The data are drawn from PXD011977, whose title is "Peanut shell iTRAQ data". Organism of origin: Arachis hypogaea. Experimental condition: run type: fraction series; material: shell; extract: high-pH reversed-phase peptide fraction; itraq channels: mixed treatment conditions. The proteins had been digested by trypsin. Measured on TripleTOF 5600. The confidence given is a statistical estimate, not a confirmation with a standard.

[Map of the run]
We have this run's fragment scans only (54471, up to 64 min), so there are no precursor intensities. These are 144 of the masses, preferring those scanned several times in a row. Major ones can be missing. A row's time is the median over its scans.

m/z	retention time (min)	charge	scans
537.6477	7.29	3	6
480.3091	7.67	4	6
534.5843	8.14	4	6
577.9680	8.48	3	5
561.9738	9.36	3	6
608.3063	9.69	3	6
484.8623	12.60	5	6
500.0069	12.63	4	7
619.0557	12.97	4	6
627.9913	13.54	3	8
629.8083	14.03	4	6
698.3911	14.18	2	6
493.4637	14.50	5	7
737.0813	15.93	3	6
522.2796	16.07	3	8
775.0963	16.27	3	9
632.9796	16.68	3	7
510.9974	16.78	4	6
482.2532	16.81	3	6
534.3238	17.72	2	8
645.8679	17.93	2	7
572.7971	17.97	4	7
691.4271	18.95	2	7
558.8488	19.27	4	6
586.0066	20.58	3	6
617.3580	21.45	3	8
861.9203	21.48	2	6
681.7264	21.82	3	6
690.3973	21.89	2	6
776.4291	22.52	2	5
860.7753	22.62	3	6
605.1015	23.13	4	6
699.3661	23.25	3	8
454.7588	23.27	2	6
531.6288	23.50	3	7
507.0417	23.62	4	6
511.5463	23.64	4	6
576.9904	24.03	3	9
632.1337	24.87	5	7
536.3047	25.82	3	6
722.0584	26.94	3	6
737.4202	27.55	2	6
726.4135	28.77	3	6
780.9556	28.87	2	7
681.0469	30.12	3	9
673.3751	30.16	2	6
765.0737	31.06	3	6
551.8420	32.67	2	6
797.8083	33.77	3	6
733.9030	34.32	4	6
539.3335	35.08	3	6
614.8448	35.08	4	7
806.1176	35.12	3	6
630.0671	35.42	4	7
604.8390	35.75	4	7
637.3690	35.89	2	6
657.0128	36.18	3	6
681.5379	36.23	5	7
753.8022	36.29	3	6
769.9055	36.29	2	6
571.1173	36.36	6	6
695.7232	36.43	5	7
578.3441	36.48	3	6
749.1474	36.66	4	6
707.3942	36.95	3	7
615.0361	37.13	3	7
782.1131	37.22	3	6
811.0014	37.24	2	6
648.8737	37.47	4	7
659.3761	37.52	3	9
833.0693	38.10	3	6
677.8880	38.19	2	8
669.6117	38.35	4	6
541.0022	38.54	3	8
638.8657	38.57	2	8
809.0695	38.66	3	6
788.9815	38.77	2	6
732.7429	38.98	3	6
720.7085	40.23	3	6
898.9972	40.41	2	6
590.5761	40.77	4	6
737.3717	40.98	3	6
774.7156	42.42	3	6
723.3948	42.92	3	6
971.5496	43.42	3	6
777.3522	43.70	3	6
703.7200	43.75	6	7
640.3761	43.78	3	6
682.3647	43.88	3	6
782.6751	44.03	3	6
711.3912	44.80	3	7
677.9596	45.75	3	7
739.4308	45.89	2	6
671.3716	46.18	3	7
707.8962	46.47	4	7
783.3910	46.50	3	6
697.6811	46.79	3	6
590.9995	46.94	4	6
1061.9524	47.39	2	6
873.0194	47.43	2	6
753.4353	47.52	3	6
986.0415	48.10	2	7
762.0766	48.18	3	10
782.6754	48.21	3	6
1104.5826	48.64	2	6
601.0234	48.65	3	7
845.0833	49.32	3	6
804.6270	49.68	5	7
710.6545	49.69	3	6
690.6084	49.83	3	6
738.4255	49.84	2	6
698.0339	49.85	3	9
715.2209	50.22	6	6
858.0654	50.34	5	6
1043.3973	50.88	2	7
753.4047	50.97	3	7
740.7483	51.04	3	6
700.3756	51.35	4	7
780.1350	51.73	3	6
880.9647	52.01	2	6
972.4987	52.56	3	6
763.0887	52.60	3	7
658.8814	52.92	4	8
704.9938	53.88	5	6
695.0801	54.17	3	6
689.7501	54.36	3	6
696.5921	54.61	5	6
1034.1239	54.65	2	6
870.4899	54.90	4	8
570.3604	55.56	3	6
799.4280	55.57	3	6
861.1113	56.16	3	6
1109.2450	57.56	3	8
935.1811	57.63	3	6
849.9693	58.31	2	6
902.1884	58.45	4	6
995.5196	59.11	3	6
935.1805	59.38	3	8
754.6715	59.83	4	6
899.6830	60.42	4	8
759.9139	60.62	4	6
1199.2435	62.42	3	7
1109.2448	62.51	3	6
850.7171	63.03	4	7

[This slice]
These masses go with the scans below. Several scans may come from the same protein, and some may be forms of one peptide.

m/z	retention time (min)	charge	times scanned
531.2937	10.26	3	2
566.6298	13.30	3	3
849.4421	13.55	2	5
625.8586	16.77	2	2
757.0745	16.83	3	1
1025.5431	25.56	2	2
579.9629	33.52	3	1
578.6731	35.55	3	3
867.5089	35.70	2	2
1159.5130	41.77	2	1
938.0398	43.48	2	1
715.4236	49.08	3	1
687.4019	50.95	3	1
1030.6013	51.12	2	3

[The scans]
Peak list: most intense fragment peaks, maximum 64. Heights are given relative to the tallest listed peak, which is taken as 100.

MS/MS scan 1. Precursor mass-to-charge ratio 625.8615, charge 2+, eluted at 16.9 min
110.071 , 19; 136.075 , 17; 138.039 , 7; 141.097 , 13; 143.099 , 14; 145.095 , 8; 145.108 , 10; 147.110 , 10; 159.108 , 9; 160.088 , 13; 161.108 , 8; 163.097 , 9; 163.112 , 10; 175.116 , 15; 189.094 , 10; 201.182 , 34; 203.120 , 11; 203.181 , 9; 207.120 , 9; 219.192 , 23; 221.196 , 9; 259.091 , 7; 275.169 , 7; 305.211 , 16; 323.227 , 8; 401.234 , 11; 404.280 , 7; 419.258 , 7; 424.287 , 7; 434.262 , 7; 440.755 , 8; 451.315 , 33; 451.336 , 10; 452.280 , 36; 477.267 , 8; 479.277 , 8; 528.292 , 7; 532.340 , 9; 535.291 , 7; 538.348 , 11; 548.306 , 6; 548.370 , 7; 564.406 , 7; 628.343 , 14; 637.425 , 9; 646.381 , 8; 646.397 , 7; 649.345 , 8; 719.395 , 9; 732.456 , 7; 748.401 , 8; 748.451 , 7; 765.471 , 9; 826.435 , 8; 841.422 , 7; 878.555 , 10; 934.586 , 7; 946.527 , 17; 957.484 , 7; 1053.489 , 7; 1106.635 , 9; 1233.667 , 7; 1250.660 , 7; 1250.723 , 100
Proposed sequence: (itraq8)-NLSIVMNR
Reliability: tentative
Source protein: phosphoribosylformylglycinamidine synthase (Ahy_A08g040231, A0A445BYL8), if the peptide is right
Fragment assignments:
| m/z | ion |
|---|---|
| 1250.723 | precursor |
| 305.211 | whole tag |
| 175.116 | y1 |
| 532.340 | b2 |
| 719.395 | y6 |
| 732.456 | b4 |
| 419.258 | b1 |

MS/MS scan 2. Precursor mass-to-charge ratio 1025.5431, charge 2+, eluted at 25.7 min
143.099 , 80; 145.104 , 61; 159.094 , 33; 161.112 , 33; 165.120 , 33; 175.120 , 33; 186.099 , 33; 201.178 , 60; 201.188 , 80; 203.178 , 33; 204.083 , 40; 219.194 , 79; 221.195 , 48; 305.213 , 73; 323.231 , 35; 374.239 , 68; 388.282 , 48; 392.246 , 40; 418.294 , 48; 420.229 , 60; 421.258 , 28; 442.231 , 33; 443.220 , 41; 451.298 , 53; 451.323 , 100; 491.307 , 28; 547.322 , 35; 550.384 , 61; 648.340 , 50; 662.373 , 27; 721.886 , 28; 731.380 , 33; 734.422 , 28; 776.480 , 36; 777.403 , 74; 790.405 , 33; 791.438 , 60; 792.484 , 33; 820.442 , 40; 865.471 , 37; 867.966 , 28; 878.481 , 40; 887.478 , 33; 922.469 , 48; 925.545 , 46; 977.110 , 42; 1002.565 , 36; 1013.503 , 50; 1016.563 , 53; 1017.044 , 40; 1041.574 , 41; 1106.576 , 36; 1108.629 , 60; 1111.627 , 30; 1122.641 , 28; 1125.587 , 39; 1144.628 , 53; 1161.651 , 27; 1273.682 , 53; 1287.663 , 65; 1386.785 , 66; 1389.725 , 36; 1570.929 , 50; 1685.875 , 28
Proposed sequence: (itraq8)-SVGNDEAALVNEASLTR
Reliability: confident
Source protein: Uncharacterized protein (Ahy_A05g022360, A0A445D0F0)
Fragment assignments:
| m/z | ion |
|---|---|
| 777.403 | b5 |
| 305.213 | whole tag |
| 1144.628 | y11 |
| 1273.682 | y12 |
| 392.246 | b1 |
| 1017.044 | precursor-NH3++ |
| 1002.565 | y9 |
| 547.322 | y5 |
| 175.120 | y1 |
| 790.405 | y7 |
| 491.307 | b2 |
| 662.373 | b4 |

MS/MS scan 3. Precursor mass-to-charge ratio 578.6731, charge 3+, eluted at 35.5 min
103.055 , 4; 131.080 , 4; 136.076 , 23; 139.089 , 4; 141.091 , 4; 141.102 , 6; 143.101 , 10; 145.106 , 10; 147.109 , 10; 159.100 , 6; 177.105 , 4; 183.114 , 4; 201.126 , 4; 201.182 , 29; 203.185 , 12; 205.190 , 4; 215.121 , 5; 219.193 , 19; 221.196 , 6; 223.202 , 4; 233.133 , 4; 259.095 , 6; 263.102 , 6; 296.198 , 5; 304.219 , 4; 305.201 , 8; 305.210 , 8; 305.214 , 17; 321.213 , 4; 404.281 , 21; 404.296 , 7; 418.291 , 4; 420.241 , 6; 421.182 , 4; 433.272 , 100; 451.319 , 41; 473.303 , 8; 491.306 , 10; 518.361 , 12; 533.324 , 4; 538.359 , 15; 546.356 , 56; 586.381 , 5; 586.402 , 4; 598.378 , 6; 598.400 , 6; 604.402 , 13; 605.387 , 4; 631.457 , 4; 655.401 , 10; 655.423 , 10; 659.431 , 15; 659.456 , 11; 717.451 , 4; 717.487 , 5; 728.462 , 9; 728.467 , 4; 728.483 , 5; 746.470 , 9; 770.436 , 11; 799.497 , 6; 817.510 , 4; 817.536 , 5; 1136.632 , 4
Proposed sequence: (itraq8)-QLISAFDGFK(itraq8)
Reliability: confident
Source protein: Protein kinase domain-containing protein (Ahy_A07g034302, A0A445CBV1)
Fragment assignments:
| m/z | ion |
|---|---|
| 433.272 | b1 |
| 546.356 | b2 |
| 451.319 | y1 |
| 305.214 | whole tag |
| 659.431 | b3 |
| 518.361 | a2 |
| 770.436 | y4 |
| 655.401 | y3 |
| 728.462 | b4-H2O |
| 746.470 | b4 |
| 263.102 | internal-FD |
| 799.497 | b5-H2O |
| 598.378 | y2 |
| 817.510 | b5 |
| 1136.632 | b8 |

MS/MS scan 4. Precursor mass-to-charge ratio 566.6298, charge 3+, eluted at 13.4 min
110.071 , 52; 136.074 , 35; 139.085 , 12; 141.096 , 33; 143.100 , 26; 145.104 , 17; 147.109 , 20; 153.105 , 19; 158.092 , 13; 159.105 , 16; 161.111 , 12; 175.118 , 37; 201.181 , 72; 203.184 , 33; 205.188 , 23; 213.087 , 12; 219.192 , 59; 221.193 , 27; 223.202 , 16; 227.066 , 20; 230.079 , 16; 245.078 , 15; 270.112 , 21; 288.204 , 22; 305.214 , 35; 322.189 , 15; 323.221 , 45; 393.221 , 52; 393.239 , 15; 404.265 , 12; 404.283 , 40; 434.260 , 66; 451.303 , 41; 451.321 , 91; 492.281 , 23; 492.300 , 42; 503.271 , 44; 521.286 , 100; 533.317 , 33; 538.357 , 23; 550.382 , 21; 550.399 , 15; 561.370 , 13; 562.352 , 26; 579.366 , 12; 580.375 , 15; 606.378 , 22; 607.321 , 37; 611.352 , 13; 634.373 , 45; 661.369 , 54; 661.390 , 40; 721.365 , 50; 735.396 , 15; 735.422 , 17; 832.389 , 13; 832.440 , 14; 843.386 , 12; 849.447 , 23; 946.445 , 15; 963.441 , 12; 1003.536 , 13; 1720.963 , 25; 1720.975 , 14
Proposed sequence: (itraq8)-ESITNQNDVAFR
Reliability: confident
Source protein: Protein kinase domain-containing protein (Ahy_A07g034302, A0A445CBV1)
Fragment assignments:
| m/z | ion |
|---|---|
| 521.286 | b2 |
| 434.260 | b1 |
| 393.221 | y3 |
| 721.365 | y6 |
| 634.373 | b3 |
| 503.271 | b2-H2O |
| 492.300 | y4 |
| 607.321 | y5 |
| 175.118 | y1 |
| 305.214 | whole tag |
| 849.447 | b5 |
| 606.378 | a3 |
| 735.422 | b4 |
| 946.445 | y8-NH3 |
| 322.189 | y2 |
| 832.440 | b5-NH3 |
| 158.092 | y1-NH3 |
| 832.389 | y7-NH3 |

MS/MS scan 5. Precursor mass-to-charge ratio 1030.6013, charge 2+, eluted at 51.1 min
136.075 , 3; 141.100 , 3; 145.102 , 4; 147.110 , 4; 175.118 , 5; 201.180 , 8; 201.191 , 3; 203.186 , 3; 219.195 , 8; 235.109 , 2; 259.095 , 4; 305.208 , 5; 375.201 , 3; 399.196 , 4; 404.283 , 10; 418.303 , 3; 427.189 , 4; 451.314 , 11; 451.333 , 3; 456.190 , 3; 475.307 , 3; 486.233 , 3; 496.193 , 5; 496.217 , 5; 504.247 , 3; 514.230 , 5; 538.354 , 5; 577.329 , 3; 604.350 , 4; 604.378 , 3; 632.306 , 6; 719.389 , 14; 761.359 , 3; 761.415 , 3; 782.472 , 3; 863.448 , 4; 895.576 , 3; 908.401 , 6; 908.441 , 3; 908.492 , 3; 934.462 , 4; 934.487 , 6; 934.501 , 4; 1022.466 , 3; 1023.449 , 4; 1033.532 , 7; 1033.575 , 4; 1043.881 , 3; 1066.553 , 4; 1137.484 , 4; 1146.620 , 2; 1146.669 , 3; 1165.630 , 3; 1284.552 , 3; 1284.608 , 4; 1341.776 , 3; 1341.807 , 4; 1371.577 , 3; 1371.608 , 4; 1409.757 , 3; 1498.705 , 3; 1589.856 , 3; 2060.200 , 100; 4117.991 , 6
Proposed sequence: (itraq8)-VAEN(deam)SFIVIMLSK(itraq8)
Reliability: confident
Source protein: Ubiquitin receptor RAD23 (Ahy_A09g042019, A0A445BEN5)
Fragment assignments:
| m/z | ion |
|---|---|
| 719.389 | b4 |
| 451.314 | y1 |
| 404.283 | b1 |
| 538.354 | y2 |
| 604.350 | b3 |
| 1341.807 | y9 |
| 1066.553 | b7 |
| 1409.757 | b10 |
| 782.472 | y4 |
| 1165.630 | b8 |
| 895.576 | y5 |

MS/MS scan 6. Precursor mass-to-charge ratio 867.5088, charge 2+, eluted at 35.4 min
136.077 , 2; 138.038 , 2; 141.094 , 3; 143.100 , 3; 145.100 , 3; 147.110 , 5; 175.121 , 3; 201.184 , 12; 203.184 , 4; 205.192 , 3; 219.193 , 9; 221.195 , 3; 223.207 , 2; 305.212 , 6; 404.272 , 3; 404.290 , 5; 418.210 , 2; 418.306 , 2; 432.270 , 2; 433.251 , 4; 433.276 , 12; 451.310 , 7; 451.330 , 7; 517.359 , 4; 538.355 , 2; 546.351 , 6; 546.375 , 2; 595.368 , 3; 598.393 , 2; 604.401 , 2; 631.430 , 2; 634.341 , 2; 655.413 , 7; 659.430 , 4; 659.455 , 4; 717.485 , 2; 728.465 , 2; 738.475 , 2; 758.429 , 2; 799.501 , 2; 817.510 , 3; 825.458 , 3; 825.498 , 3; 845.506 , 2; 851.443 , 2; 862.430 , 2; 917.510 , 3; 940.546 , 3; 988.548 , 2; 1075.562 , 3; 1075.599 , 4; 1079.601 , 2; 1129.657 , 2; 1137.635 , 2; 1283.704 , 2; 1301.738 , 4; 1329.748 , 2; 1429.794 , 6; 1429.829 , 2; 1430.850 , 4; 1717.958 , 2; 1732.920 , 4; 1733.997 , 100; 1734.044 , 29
Same neutral mass as scan 3, at another charge and at about the same time. Shared peaks include scan 3's b1, b2, b3, b5, y1, y2 and y3.
Proposed sequence: (itraq8)-QLISAFDGFK(itraq8)
Reliability: confident
Source protein: Protein kinase domain-containing protein (Ahy_A07g034302, A0A445CBV1)
Fragment assignments:
| m/z | ion |
|---|---|
| 1733.997 | precursor |
| 433.276 | b1 |
| 451.310 | y1 |
| 655.413 | y3 |
| 305.212 | whole tag |
| 546.351 | b2 |
| 1301.738 | y9 |
| 659.430 | b3 |
| 917.510 | y5 |
| 1075.562 | y7 |
| 817.510 | b5 |
| 988.548 | y6 |
| 728.465 | b4-H2O |
| 598.393 | y2 |
| 1283.704 | b9 |
| 1079.601 | b7 |
| 799.501 | b5-H2O |

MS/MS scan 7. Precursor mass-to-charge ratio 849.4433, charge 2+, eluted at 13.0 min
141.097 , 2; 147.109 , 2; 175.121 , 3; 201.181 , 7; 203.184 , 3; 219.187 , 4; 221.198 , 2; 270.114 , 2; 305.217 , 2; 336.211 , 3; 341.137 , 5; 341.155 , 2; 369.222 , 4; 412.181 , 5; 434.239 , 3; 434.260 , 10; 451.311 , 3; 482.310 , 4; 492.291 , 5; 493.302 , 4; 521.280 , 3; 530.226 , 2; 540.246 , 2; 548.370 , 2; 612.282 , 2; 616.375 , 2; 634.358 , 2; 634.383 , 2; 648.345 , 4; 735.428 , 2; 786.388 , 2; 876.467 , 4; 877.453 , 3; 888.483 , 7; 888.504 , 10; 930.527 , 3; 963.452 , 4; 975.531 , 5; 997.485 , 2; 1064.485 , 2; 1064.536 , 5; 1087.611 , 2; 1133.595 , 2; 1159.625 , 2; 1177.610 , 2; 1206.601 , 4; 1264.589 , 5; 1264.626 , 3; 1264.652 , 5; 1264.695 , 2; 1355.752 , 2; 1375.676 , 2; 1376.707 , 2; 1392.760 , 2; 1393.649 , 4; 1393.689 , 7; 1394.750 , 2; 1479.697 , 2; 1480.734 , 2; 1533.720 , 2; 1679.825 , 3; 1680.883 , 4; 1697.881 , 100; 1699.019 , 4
The same neutral mass as scan 4, in a different charge state and at about the same time. The peaks in common include that scan's b1, b2, b3, b4, y1 and y4.
Proposed sequence: (itraq8)-ESITNQNDVAFR
Reliability: fairly confident
Source protein: Protein kinase domain-containing protein (Ahy_A07g034302, A0A445CBV1)
Fragment assignments:
| m/z | ion |
|---|---|
| 1697.881 | precursor |
| 434.260 | b1 |
| 492.291 | y4 |
| 1064.536 | y9 |
| 1206.601 | b8 |
| 963.452 | y8 |
| 493.302 | a2 |
| 521.280 | b2 |
| 1264.626 | y11 |
| 175.121 | y1 |
| 1177.610 | y10 |
| 634.383 | b3 |
| 1376.707 | b10 |
| 305.217 | whole tag |
| 735.428 | b4 |
| 616.375 | b3-H2O |

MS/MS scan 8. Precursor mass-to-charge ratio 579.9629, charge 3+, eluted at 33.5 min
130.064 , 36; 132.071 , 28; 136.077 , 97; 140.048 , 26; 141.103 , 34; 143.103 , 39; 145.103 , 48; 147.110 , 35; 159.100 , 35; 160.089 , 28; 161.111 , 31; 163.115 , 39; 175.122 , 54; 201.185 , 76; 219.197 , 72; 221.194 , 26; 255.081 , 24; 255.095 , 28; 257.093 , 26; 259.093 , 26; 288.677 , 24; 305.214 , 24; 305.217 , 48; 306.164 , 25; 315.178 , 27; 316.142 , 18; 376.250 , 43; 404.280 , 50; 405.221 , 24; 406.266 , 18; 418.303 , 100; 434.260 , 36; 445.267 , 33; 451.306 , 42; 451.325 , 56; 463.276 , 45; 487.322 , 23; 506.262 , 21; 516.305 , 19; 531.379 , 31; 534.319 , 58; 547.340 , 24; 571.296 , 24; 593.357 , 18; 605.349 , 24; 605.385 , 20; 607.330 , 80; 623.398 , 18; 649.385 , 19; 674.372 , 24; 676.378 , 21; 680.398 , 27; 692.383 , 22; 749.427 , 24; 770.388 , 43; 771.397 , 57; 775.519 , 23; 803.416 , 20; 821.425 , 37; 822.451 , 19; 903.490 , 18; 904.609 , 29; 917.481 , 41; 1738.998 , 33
Proposed sequence: (itraq8)-ASAASEFYTTVMR
Reliability: confident
Source protein: Uncharacterized protein (Ahy_A05g022360, A0A445D0F0)
Fragment assignments:
| m/z | ion |
|---|---|
| 136.077 | imm(Y) |
| 607.330 | y5 |
| 534.319 | b3 |
| 175.122 | y1 |
| 463.276 | b2 |
| 770.388 | y6 |
| 376.250 | b1 |
| 821.425 | b6 |
| 445.267 | b2-H2O |
| 306.164 | y2 |
| 605.349 | b4 |
| 305.214 | whole tag |
| 405.221 | y3 |
| 674.372 | b5-H2O |
| 692.383 | b5 |
| 803.416 | b6-H2O |
| 516.305 | b3-H2O |

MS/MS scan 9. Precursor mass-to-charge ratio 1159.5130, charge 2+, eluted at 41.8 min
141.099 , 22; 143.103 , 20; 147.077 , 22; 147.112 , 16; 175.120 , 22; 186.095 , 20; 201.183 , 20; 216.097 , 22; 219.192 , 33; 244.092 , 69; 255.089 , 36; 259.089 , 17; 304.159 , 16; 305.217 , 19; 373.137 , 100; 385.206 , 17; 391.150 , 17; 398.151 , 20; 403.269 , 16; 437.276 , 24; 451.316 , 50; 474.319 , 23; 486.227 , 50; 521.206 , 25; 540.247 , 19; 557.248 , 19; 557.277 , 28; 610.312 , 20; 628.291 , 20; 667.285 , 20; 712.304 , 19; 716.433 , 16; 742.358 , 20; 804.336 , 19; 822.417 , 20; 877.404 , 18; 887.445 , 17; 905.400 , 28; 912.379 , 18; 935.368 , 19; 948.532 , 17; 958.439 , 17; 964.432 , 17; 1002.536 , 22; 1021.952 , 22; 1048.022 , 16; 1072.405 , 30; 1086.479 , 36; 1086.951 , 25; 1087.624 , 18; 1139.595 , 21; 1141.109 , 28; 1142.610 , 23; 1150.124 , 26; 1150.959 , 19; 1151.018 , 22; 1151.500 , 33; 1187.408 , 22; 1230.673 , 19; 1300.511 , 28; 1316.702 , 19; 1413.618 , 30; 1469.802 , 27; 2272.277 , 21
Proposed sequence: NEELAANYLLDHMHEFDEQ
Reliability: confident
Source protein: Ubiquitin receptor RAD23 (Ahy_A09g042019, A0A445BEN5)
Fragment assignments:
| m/z | ion |
|---|---|
| 373.137 | b3 |
| 244.092 | b2 |
| 486.227 | b4 |
| 1086.479 | b18++ |
| 1072.405 | y8 |
| 1413.618 | y11 |
| 905.400 | b8 |
| 1300.511 | y10 |
| 147.077 | y1 |
| 216.097 | a2 |
| 1021.952 | b17++ |
| 398.151 | internal-MHE |
| 628.291 | b6 |
| 935.368 | y7 |
| 557.248 | b5 |
| 877.404 | a8 |
| 391.150 | y3 |
| 259.089 | y2-NH3 |
| 964.432 | b16++ |

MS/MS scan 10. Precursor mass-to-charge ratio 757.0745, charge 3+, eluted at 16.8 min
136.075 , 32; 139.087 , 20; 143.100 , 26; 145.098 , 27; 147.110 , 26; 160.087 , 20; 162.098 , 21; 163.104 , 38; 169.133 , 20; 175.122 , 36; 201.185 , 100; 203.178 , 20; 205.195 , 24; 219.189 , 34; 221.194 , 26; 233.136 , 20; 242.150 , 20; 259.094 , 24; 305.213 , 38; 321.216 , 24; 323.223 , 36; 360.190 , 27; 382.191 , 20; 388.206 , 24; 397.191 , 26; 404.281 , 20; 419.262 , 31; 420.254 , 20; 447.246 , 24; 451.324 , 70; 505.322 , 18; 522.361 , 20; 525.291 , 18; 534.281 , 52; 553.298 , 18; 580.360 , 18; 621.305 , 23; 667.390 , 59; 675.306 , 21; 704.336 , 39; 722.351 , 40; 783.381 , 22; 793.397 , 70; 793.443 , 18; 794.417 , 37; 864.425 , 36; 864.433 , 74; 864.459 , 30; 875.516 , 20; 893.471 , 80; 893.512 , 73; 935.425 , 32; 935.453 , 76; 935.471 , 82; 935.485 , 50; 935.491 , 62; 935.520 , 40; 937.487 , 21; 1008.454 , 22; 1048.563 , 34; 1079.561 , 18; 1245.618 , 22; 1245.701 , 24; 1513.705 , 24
Proposed sequence: (itraq8)-NDSTAAAIGASLPESEK(itraq8)
Reliability: confident
Source protein: Transcription factor CBF/NF-Y/archaeal histone domain-containing protein (Ahy_A08g040603, A0A445BZR7)
Fragment assignments:
| m/z | ion |
|---|---|
| 935.471 | b7 |
| 893.471 | y5 |
| 864.433 | b6 |
| 451.324 | y1 |
| 793.397 | b5 |
| 667.390 | y3 |
| 534.281 | b2 |
| 722.351 | b4 |
| 305.213 | whole tag |
| 1048.563 | b8 |
| 419.262 | b1 |
| 447.246 | y5++ |
| 621.305 | b3 |
| 1245.618 | b11-H2O |
| 242.150 | internal-AIG |
| 580.360 | y2 |

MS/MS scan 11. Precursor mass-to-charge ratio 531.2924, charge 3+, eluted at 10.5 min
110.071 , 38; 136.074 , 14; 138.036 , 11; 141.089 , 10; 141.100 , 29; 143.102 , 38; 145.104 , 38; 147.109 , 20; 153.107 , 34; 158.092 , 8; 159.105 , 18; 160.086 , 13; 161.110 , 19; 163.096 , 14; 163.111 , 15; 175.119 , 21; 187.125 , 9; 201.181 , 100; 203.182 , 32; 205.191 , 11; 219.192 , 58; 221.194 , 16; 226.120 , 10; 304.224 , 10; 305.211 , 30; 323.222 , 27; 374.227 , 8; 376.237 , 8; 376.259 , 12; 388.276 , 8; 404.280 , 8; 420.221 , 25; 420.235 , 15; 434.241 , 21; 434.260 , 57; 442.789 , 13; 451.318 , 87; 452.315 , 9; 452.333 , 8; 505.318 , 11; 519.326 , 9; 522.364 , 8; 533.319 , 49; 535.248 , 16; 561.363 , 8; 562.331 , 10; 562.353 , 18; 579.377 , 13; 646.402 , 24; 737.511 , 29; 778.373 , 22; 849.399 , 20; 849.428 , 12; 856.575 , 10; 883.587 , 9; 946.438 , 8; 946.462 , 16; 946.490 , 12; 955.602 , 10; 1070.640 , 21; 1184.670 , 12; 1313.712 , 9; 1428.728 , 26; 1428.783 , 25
Proposed sequence: (itraq8)-EVLPAGSVDGSTR
Reliability: confident
Source protein: Protein kinase domain-containing protein (Ahy_A07g034302, A0A445CBV1)
Fragment assignments:
| m/z | ion |
|---|---|
| 434.260 | b1 |
| 533.319 | b2 |
| 305.211 | whole tag |
| 420.221 | y4 |
| 646.402 | b3 |
| 778.373 | y8 |
| 175.119 | y1 |
| 849.399 | y9 |
| 946.462 | y10 |
| 535.248 | y5 |
| 158.092 | y1-NH3 |

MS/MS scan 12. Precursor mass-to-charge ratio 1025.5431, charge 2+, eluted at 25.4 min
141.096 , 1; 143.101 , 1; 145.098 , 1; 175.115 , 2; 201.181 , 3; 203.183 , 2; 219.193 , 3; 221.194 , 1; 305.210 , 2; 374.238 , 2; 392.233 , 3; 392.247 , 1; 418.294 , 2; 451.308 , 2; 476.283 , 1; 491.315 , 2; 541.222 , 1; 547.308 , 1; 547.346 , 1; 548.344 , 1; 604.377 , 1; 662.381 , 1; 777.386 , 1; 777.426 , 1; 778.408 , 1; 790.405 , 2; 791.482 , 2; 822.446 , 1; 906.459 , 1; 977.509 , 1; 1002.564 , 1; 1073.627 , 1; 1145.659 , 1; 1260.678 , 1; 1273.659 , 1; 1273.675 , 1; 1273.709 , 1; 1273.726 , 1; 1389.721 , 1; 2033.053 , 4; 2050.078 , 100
Same precursor as scan 2 and at about the same time. The peaks in common include that scan's b1, b2, b4, y7, y9 and y12.
Proposed sequence: (itraq8)-SVGNDEAALVNEASLTR
Reliability: fairly confident
Source protein: Uncharacterized protein (Ahy_A05g022360, A0A445D0F0)
Fragment assignments:
| m/z | ion |
|---|---|
| 2050.078 | precursor |
| 790.405 | y7 |
| 491.315 | b2 |
| 392.247 | b1 |
| 906.459 | b6 |
| 476.283 | y4 |
| 548.344 | b3 |
| 1273.675 | y12 |
| 1002.564 | y9 |
| 1260.678 | b10 |
| 662.381 | b4 |

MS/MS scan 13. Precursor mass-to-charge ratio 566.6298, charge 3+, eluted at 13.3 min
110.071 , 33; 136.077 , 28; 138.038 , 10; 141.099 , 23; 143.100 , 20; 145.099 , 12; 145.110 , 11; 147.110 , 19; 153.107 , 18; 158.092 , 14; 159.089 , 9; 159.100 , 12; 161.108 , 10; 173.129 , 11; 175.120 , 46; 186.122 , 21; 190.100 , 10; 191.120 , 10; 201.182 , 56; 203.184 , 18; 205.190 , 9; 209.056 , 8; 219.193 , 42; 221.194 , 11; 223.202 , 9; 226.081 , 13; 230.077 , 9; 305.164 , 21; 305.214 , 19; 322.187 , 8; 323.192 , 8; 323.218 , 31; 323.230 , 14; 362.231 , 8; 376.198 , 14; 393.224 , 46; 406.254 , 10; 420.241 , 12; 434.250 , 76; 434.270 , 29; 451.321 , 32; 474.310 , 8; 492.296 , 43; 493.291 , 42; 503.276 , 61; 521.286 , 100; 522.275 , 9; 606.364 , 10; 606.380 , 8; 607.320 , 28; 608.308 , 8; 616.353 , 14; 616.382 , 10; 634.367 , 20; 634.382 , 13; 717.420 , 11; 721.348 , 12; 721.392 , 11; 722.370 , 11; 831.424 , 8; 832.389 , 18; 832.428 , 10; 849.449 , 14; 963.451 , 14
Same precursor as scan 4 and at about the same time. The peaks in common include scan 4's b2, b3, b5, y1, y2, y3, y4 and y5.
Proposed sequence: (itraq8)-ESITNQNDVAFR
Reliability: confident
Source protein: Protein kinase domain-containing protein (Ahy_A07g034302, A0A445CBV1)
Fragment assignments:
| m/z | ion |
|---|---|
| 521.286 | b2 |
| 434.250 | b1 |
| 503.276 | b2-H2O |
| 393.224 | y3 |
| 175.120 | y1 |
| 492.296 | y4 |
| 493.291 | a2 |
| 607.320 | y5 |
| 305.164 | y2-NH3 |
| 634.367 | b3 |
| 305.214 | whole tag |
| 832.389 | y7-NH3 |
| 616.353 | b3-H2O |
| 376.198 | y3-NH3 |
| 963.451 | y8 |
| 849.449 | b5 |
| 158.092 | y1-NH3 |
| 717.420 | b4-H2O |
| 406.254 | a1 |
| 832.428 | b5-NH3 |
| 230.077 | internal-ND |
| 322.187 | y2 |
| 831.424 | y7-H2O |
| 606.380 | a3 |

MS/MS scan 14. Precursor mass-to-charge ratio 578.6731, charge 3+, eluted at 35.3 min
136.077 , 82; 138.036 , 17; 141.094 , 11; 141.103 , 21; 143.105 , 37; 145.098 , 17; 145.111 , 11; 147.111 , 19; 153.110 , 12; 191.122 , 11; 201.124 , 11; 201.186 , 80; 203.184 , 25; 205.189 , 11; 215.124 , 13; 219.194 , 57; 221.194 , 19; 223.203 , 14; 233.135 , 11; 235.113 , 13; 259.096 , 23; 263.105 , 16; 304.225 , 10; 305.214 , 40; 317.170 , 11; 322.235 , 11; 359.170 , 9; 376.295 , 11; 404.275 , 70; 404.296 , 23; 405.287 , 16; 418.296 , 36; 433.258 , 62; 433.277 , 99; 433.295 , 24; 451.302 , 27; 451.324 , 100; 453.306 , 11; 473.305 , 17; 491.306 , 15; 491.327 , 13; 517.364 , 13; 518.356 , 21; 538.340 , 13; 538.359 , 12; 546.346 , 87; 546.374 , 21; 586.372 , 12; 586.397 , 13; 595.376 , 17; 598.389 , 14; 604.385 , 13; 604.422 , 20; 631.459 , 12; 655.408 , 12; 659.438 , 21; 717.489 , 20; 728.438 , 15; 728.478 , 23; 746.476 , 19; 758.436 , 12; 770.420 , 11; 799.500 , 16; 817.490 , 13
The same precursor as scan 3 and at about the same time. The peaks in common include scan 3's b1, b2, b3, b4, y1, y2, y3 and y4.
Proposed sequence: (itraq8)-QLISAFDGFK(itraq8)
Reliability: confident
Source protein: Protein kinase domain-containing protein (Ahy_A07g034302, A0A445CBV1)
Fragment assignments:
| m/z | ion |
|---|---|
| 451.324 | y1 |
| 433.277 | b1 |
| 546.346 | b2 |
| 305.214 | whole tag |
| 518.356 | a2 |
| 659.438 | b3 |
| 746.476 | b4 |
| 799.500 | b5-H2O |
| 598.389 | y2 |
| 655.408 | y3 |
| 770.420 | y4 |

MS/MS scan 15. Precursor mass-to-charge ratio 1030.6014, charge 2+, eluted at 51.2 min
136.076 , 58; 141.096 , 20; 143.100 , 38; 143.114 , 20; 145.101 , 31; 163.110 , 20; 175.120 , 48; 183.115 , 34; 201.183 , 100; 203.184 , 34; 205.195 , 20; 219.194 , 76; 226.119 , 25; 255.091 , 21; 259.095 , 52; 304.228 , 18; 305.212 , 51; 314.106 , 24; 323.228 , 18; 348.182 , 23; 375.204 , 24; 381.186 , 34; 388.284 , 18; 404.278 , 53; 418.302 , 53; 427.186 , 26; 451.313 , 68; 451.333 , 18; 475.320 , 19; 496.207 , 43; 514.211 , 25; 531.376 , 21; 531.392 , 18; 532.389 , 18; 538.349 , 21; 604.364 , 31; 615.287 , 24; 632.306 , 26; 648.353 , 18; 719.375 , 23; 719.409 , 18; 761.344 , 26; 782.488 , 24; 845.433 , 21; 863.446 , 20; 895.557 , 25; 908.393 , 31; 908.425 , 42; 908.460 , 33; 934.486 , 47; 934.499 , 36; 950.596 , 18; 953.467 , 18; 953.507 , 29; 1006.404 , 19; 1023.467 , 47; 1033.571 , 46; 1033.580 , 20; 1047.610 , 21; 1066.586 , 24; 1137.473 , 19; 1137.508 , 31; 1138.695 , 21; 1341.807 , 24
Same precursor as scan 5 and at about the same time. Recurring here: that scan's b1, b3, b4, y1, y2, y4, y5 and y9.
Proposed sequence: (itraq8)-VAEN(deam)SFIVIMLSK(itraq8)
Reliability: confident
Source protein: Ubiquitin receptor RAD23 (Ahy_A09g042019, A0A445BEN5)
Fragment assignments:
| m/z | ion |
|---|---|
| 451.313 | y1 |
| 404.278 | b1 |
| 305.212 | whole tag |
| 604.364 | b3 |
| 953.507 | b6 |
| 895.557 | y5 |
| 1341.807 | y9 |
| 782.488 | y4 |
| 1066.586 | b7 |
| 719.375 | b4 |
| 538.349 | y2 |
| 475.320 | b2 |

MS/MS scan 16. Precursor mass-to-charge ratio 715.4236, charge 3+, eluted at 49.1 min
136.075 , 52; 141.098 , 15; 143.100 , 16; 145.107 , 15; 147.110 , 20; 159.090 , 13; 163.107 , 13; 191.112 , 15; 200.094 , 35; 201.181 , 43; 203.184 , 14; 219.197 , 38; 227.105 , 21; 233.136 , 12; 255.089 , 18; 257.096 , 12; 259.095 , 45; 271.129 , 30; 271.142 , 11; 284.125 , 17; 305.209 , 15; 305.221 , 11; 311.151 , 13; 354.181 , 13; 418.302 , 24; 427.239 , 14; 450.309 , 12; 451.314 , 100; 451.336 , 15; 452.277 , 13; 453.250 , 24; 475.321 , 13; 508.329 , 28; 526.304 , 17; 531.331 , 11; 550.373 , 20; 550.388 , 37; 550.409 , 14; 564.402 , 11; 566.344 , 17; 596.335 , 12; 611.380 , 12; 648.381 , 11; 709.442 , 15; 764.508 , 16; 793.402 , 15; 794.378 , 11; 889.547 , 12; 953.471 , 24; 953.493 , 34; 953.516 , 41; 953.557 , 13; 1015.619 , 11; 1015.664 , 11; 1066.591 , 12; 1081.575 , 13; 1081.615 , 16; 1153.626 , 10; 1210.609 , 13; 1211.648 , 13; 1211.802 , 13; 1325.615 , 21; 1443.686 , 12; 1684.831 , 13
Proposed sequence: (itraq8)-FSGLEDISGLGTLVK(itraq8)
Reliability: confident
Source protein: GH10 domain-containing protein (Ahy_A08g038775, A0A445BUC7)
Fragment assignments:
| m/z | ion |
|---|---|
| 451.314 | y1 |
| 550.388 | y2 |
| 953.493 | b6 |
| 764.508 | y4 |
| 452.277 | b1 |
| 1210.609 | b9 |
| 596.335 | b3 |
| 1066.591 | b7 |
| 531.331 | y8-NH3++ |
| 1153.626 | b8 |

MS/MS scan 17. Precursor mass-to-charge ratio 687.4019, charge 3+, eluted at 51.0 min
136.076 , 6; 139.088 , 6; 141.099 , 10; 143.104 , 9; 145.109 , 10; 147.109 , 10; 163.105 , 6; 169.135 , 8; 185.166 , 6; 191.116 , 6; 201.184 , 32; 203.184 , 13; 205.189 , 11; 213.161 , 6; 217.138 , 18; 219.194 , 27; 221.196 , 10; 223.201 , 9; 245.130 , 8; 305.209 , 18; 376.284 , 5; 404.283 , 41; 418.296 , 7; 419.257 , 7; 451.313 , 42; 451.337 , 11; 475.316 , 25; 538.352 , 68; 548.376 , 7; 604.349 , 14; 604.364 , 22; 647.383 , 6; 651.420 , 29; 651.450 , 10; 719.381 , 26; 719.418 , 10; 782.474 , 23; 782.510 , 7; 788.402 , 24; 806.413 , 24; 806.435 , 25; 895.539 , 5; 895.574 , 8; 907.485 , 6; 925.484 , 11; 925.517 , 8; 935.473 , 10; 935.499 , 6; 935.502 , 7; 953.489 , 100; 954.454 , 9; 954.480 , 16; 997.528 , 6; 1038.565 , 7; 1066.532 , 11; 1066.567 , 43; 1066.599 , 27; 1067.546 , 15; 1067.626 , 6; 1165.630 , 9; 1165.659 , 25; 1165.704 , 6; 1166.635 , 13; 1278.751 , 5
Same neutral mass as scan 5, at another charge and at about the same time. Shared peaks include scan 5's b3, b4, b7, b8, y1, y2, y4 and y5.
Proposed sequence: (itraq8)-VAEN(deam)SFIVIMLSK(itraq8)
Reliability: confident
Source protein: Ubiquitin receptor RAD23 (Ahy_A09g042019, A0A445BEN5)
Fragment assignments:
| m/z | ion |
|---|---|
| 953.489 | b6 |
| 538.352 | y2 |
| 1066.567 | b7 |
| 451.313 | y1 |
| 404.283 | b1 |
| 719.381 | b4 |
| 475.316 | b2 |
| 788.402 | b5-H2O |
| 806.413 | b5 |
| 782.474 | y4 |
| 604.364 | b3 |
| 217.138 | internal-IM-CO |
| 935.473 | b6-H2O |
| 1165.630 | b8 |
| 245.130 | internal-IM |
| 895.574 | y5 |
| 185.166 | internal-IV-CO |
| 213.161 | internal-IV |
| 376.284 | a1 |

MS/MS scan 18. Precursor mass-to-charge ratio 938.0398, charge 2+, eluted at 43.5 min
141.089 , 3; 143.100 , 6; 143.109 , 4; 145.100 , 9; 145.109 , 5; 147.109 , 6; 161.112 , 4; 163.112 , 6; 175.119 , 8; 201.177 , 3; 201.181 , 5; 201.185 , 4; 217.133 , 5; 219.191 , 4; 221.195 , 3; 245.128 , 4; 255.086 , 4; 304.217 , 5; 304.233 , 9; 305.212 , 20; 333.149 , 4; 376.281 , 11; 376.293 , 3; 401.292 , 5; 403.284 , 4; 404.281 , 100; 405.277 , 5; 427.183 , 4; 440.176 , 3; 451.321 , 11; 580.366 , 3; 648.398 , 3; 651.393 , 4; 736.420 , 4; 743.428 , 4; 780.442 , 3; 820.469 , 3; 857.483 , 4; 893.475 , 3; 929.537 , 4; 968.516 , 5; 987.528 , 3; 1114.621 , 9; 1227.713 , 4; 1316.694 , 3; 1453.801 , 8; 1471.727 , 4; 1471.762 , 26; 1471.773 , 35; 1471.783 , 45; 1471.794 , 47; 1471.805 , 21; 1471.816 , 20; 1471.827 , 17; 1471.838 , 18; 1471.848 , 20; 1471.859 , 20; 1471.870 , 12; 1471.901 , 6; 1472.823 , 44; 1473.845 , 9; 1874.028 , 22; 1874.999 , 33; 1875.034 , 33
Proposed sequence: (itraq8)-VPFIQENAAAELLR
Reliability: fairly confident
Source protein: phosphoribosylformylglycinamidine synthase (Ahy_A08g040231, A0A445BYL8)
Fragment assignments:
| m/z | ion |
|---|---|
| 404.281 | b1 |
| 1471.794 | y13 |
| 305.212 | whole tag |
| 376.281 | a1 |
| 1114.621 | b7-H2O |
| 1453.801 | y13-H2O |
| 175.119 | y1 |
| 968.516 | y9-H2O |
| 401.292 | y3 |
| 857.483 | y8 |
| 648.398 | b3 |

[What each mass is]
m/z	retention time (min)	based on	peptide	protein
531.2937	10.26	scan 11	(itraq8)-EVLPAGSVDGSTR	Protein kinase domain-containing protein (A0A445CBV1)
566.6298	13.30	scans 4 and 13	(itraq8)-ESITNQNDVAFR	Protein kinase domain-containing protein (A0A445CBV1)
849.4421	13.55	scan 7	(itraq8)-ESITNQNDVAFR	Protein kinase domain-containing protein (A0A445CBV1)
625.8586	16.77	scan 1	(itraq8)-NLSIVMNR (only a guess)	phosphoribosylformylglycinamidine synthase (A0A445BYL8), if the peptide is right
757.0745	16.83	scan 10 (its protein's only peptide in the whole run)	(itraq8)-NDSTAAAIGASLPESEK(itraq8)	Transcription factor CBF/NF-Y/archaeal histone domain-containing protein (A0A445BZR7) (rests on one peptide)
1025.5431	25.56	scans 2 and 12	(itraq8)-SVGNDEAALVNEASLTR	Uncharacterized protein (A0A445D0F0)
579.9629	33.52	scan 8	(itraq8)-ASAASEFYTTVMR	Uncharacterized protein (A0A445D0F0)
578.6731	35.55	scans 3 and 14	(itraq8)-QLISAFDGFK(itraq8)	Protein kinase domain-containing protein (A0A445CBV1)
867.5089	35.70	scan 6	(itraq8)-QLISAFDGFK(itraq8)	Protein kinase domain-containing protein (A0A445CBV1)
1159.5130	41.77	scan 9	NEELAANYLLDHMHEFDEQ	Ubiquitin receptor RAD23 (A0A445BEN5)
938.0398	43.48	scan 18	(itraq8)-VPFIQENAAAELLR	phosphoribosylformylglycinamidine synthase (A0A445BYL8)
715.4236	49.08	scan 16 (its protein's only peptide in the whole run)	(itraq8)-FSGLEDISGLGTLVK(itraq8)	GH10 domain-containing protein (A0A445BUC7) (rests on one peptide)
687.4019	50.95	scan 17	(itraq8)-VAEN(deam)SFIVIMLSK(itraq8)	Ubiquitin receptor RAD23 (A0A445BEN5)
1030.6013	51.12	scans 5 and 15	(itraq8)-VAEN(deam)SFIVIMLSK(itraq8)	Ubiquitin receptor RAD23 (A0A445BEN5)

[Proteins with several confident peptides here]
- Scans 2, 8 and 12: 2 peptides of Uncharacterized protein (Ahy_A05g022360, A0A445D0F0). These scans cover residues 84-100 and 241-253 of its 622 residues.
- Scans 3, 4, 6, 7, 11, 13 and 14: 3 peptides of Protein kinase domain-containing protein (Ahy_A07g034302, A0A445CBV1). These scans cover residues 5-16, 152-164 and 210-219 of its 706 residues.
- Scans 5, 9, 15 and 17: 2 peptides of Ubiquitin receptor RAD23 (Ahy_A09g042019, A0A445BEN5). These scans cover residues 64-76 and 399-417 of its 417 residues.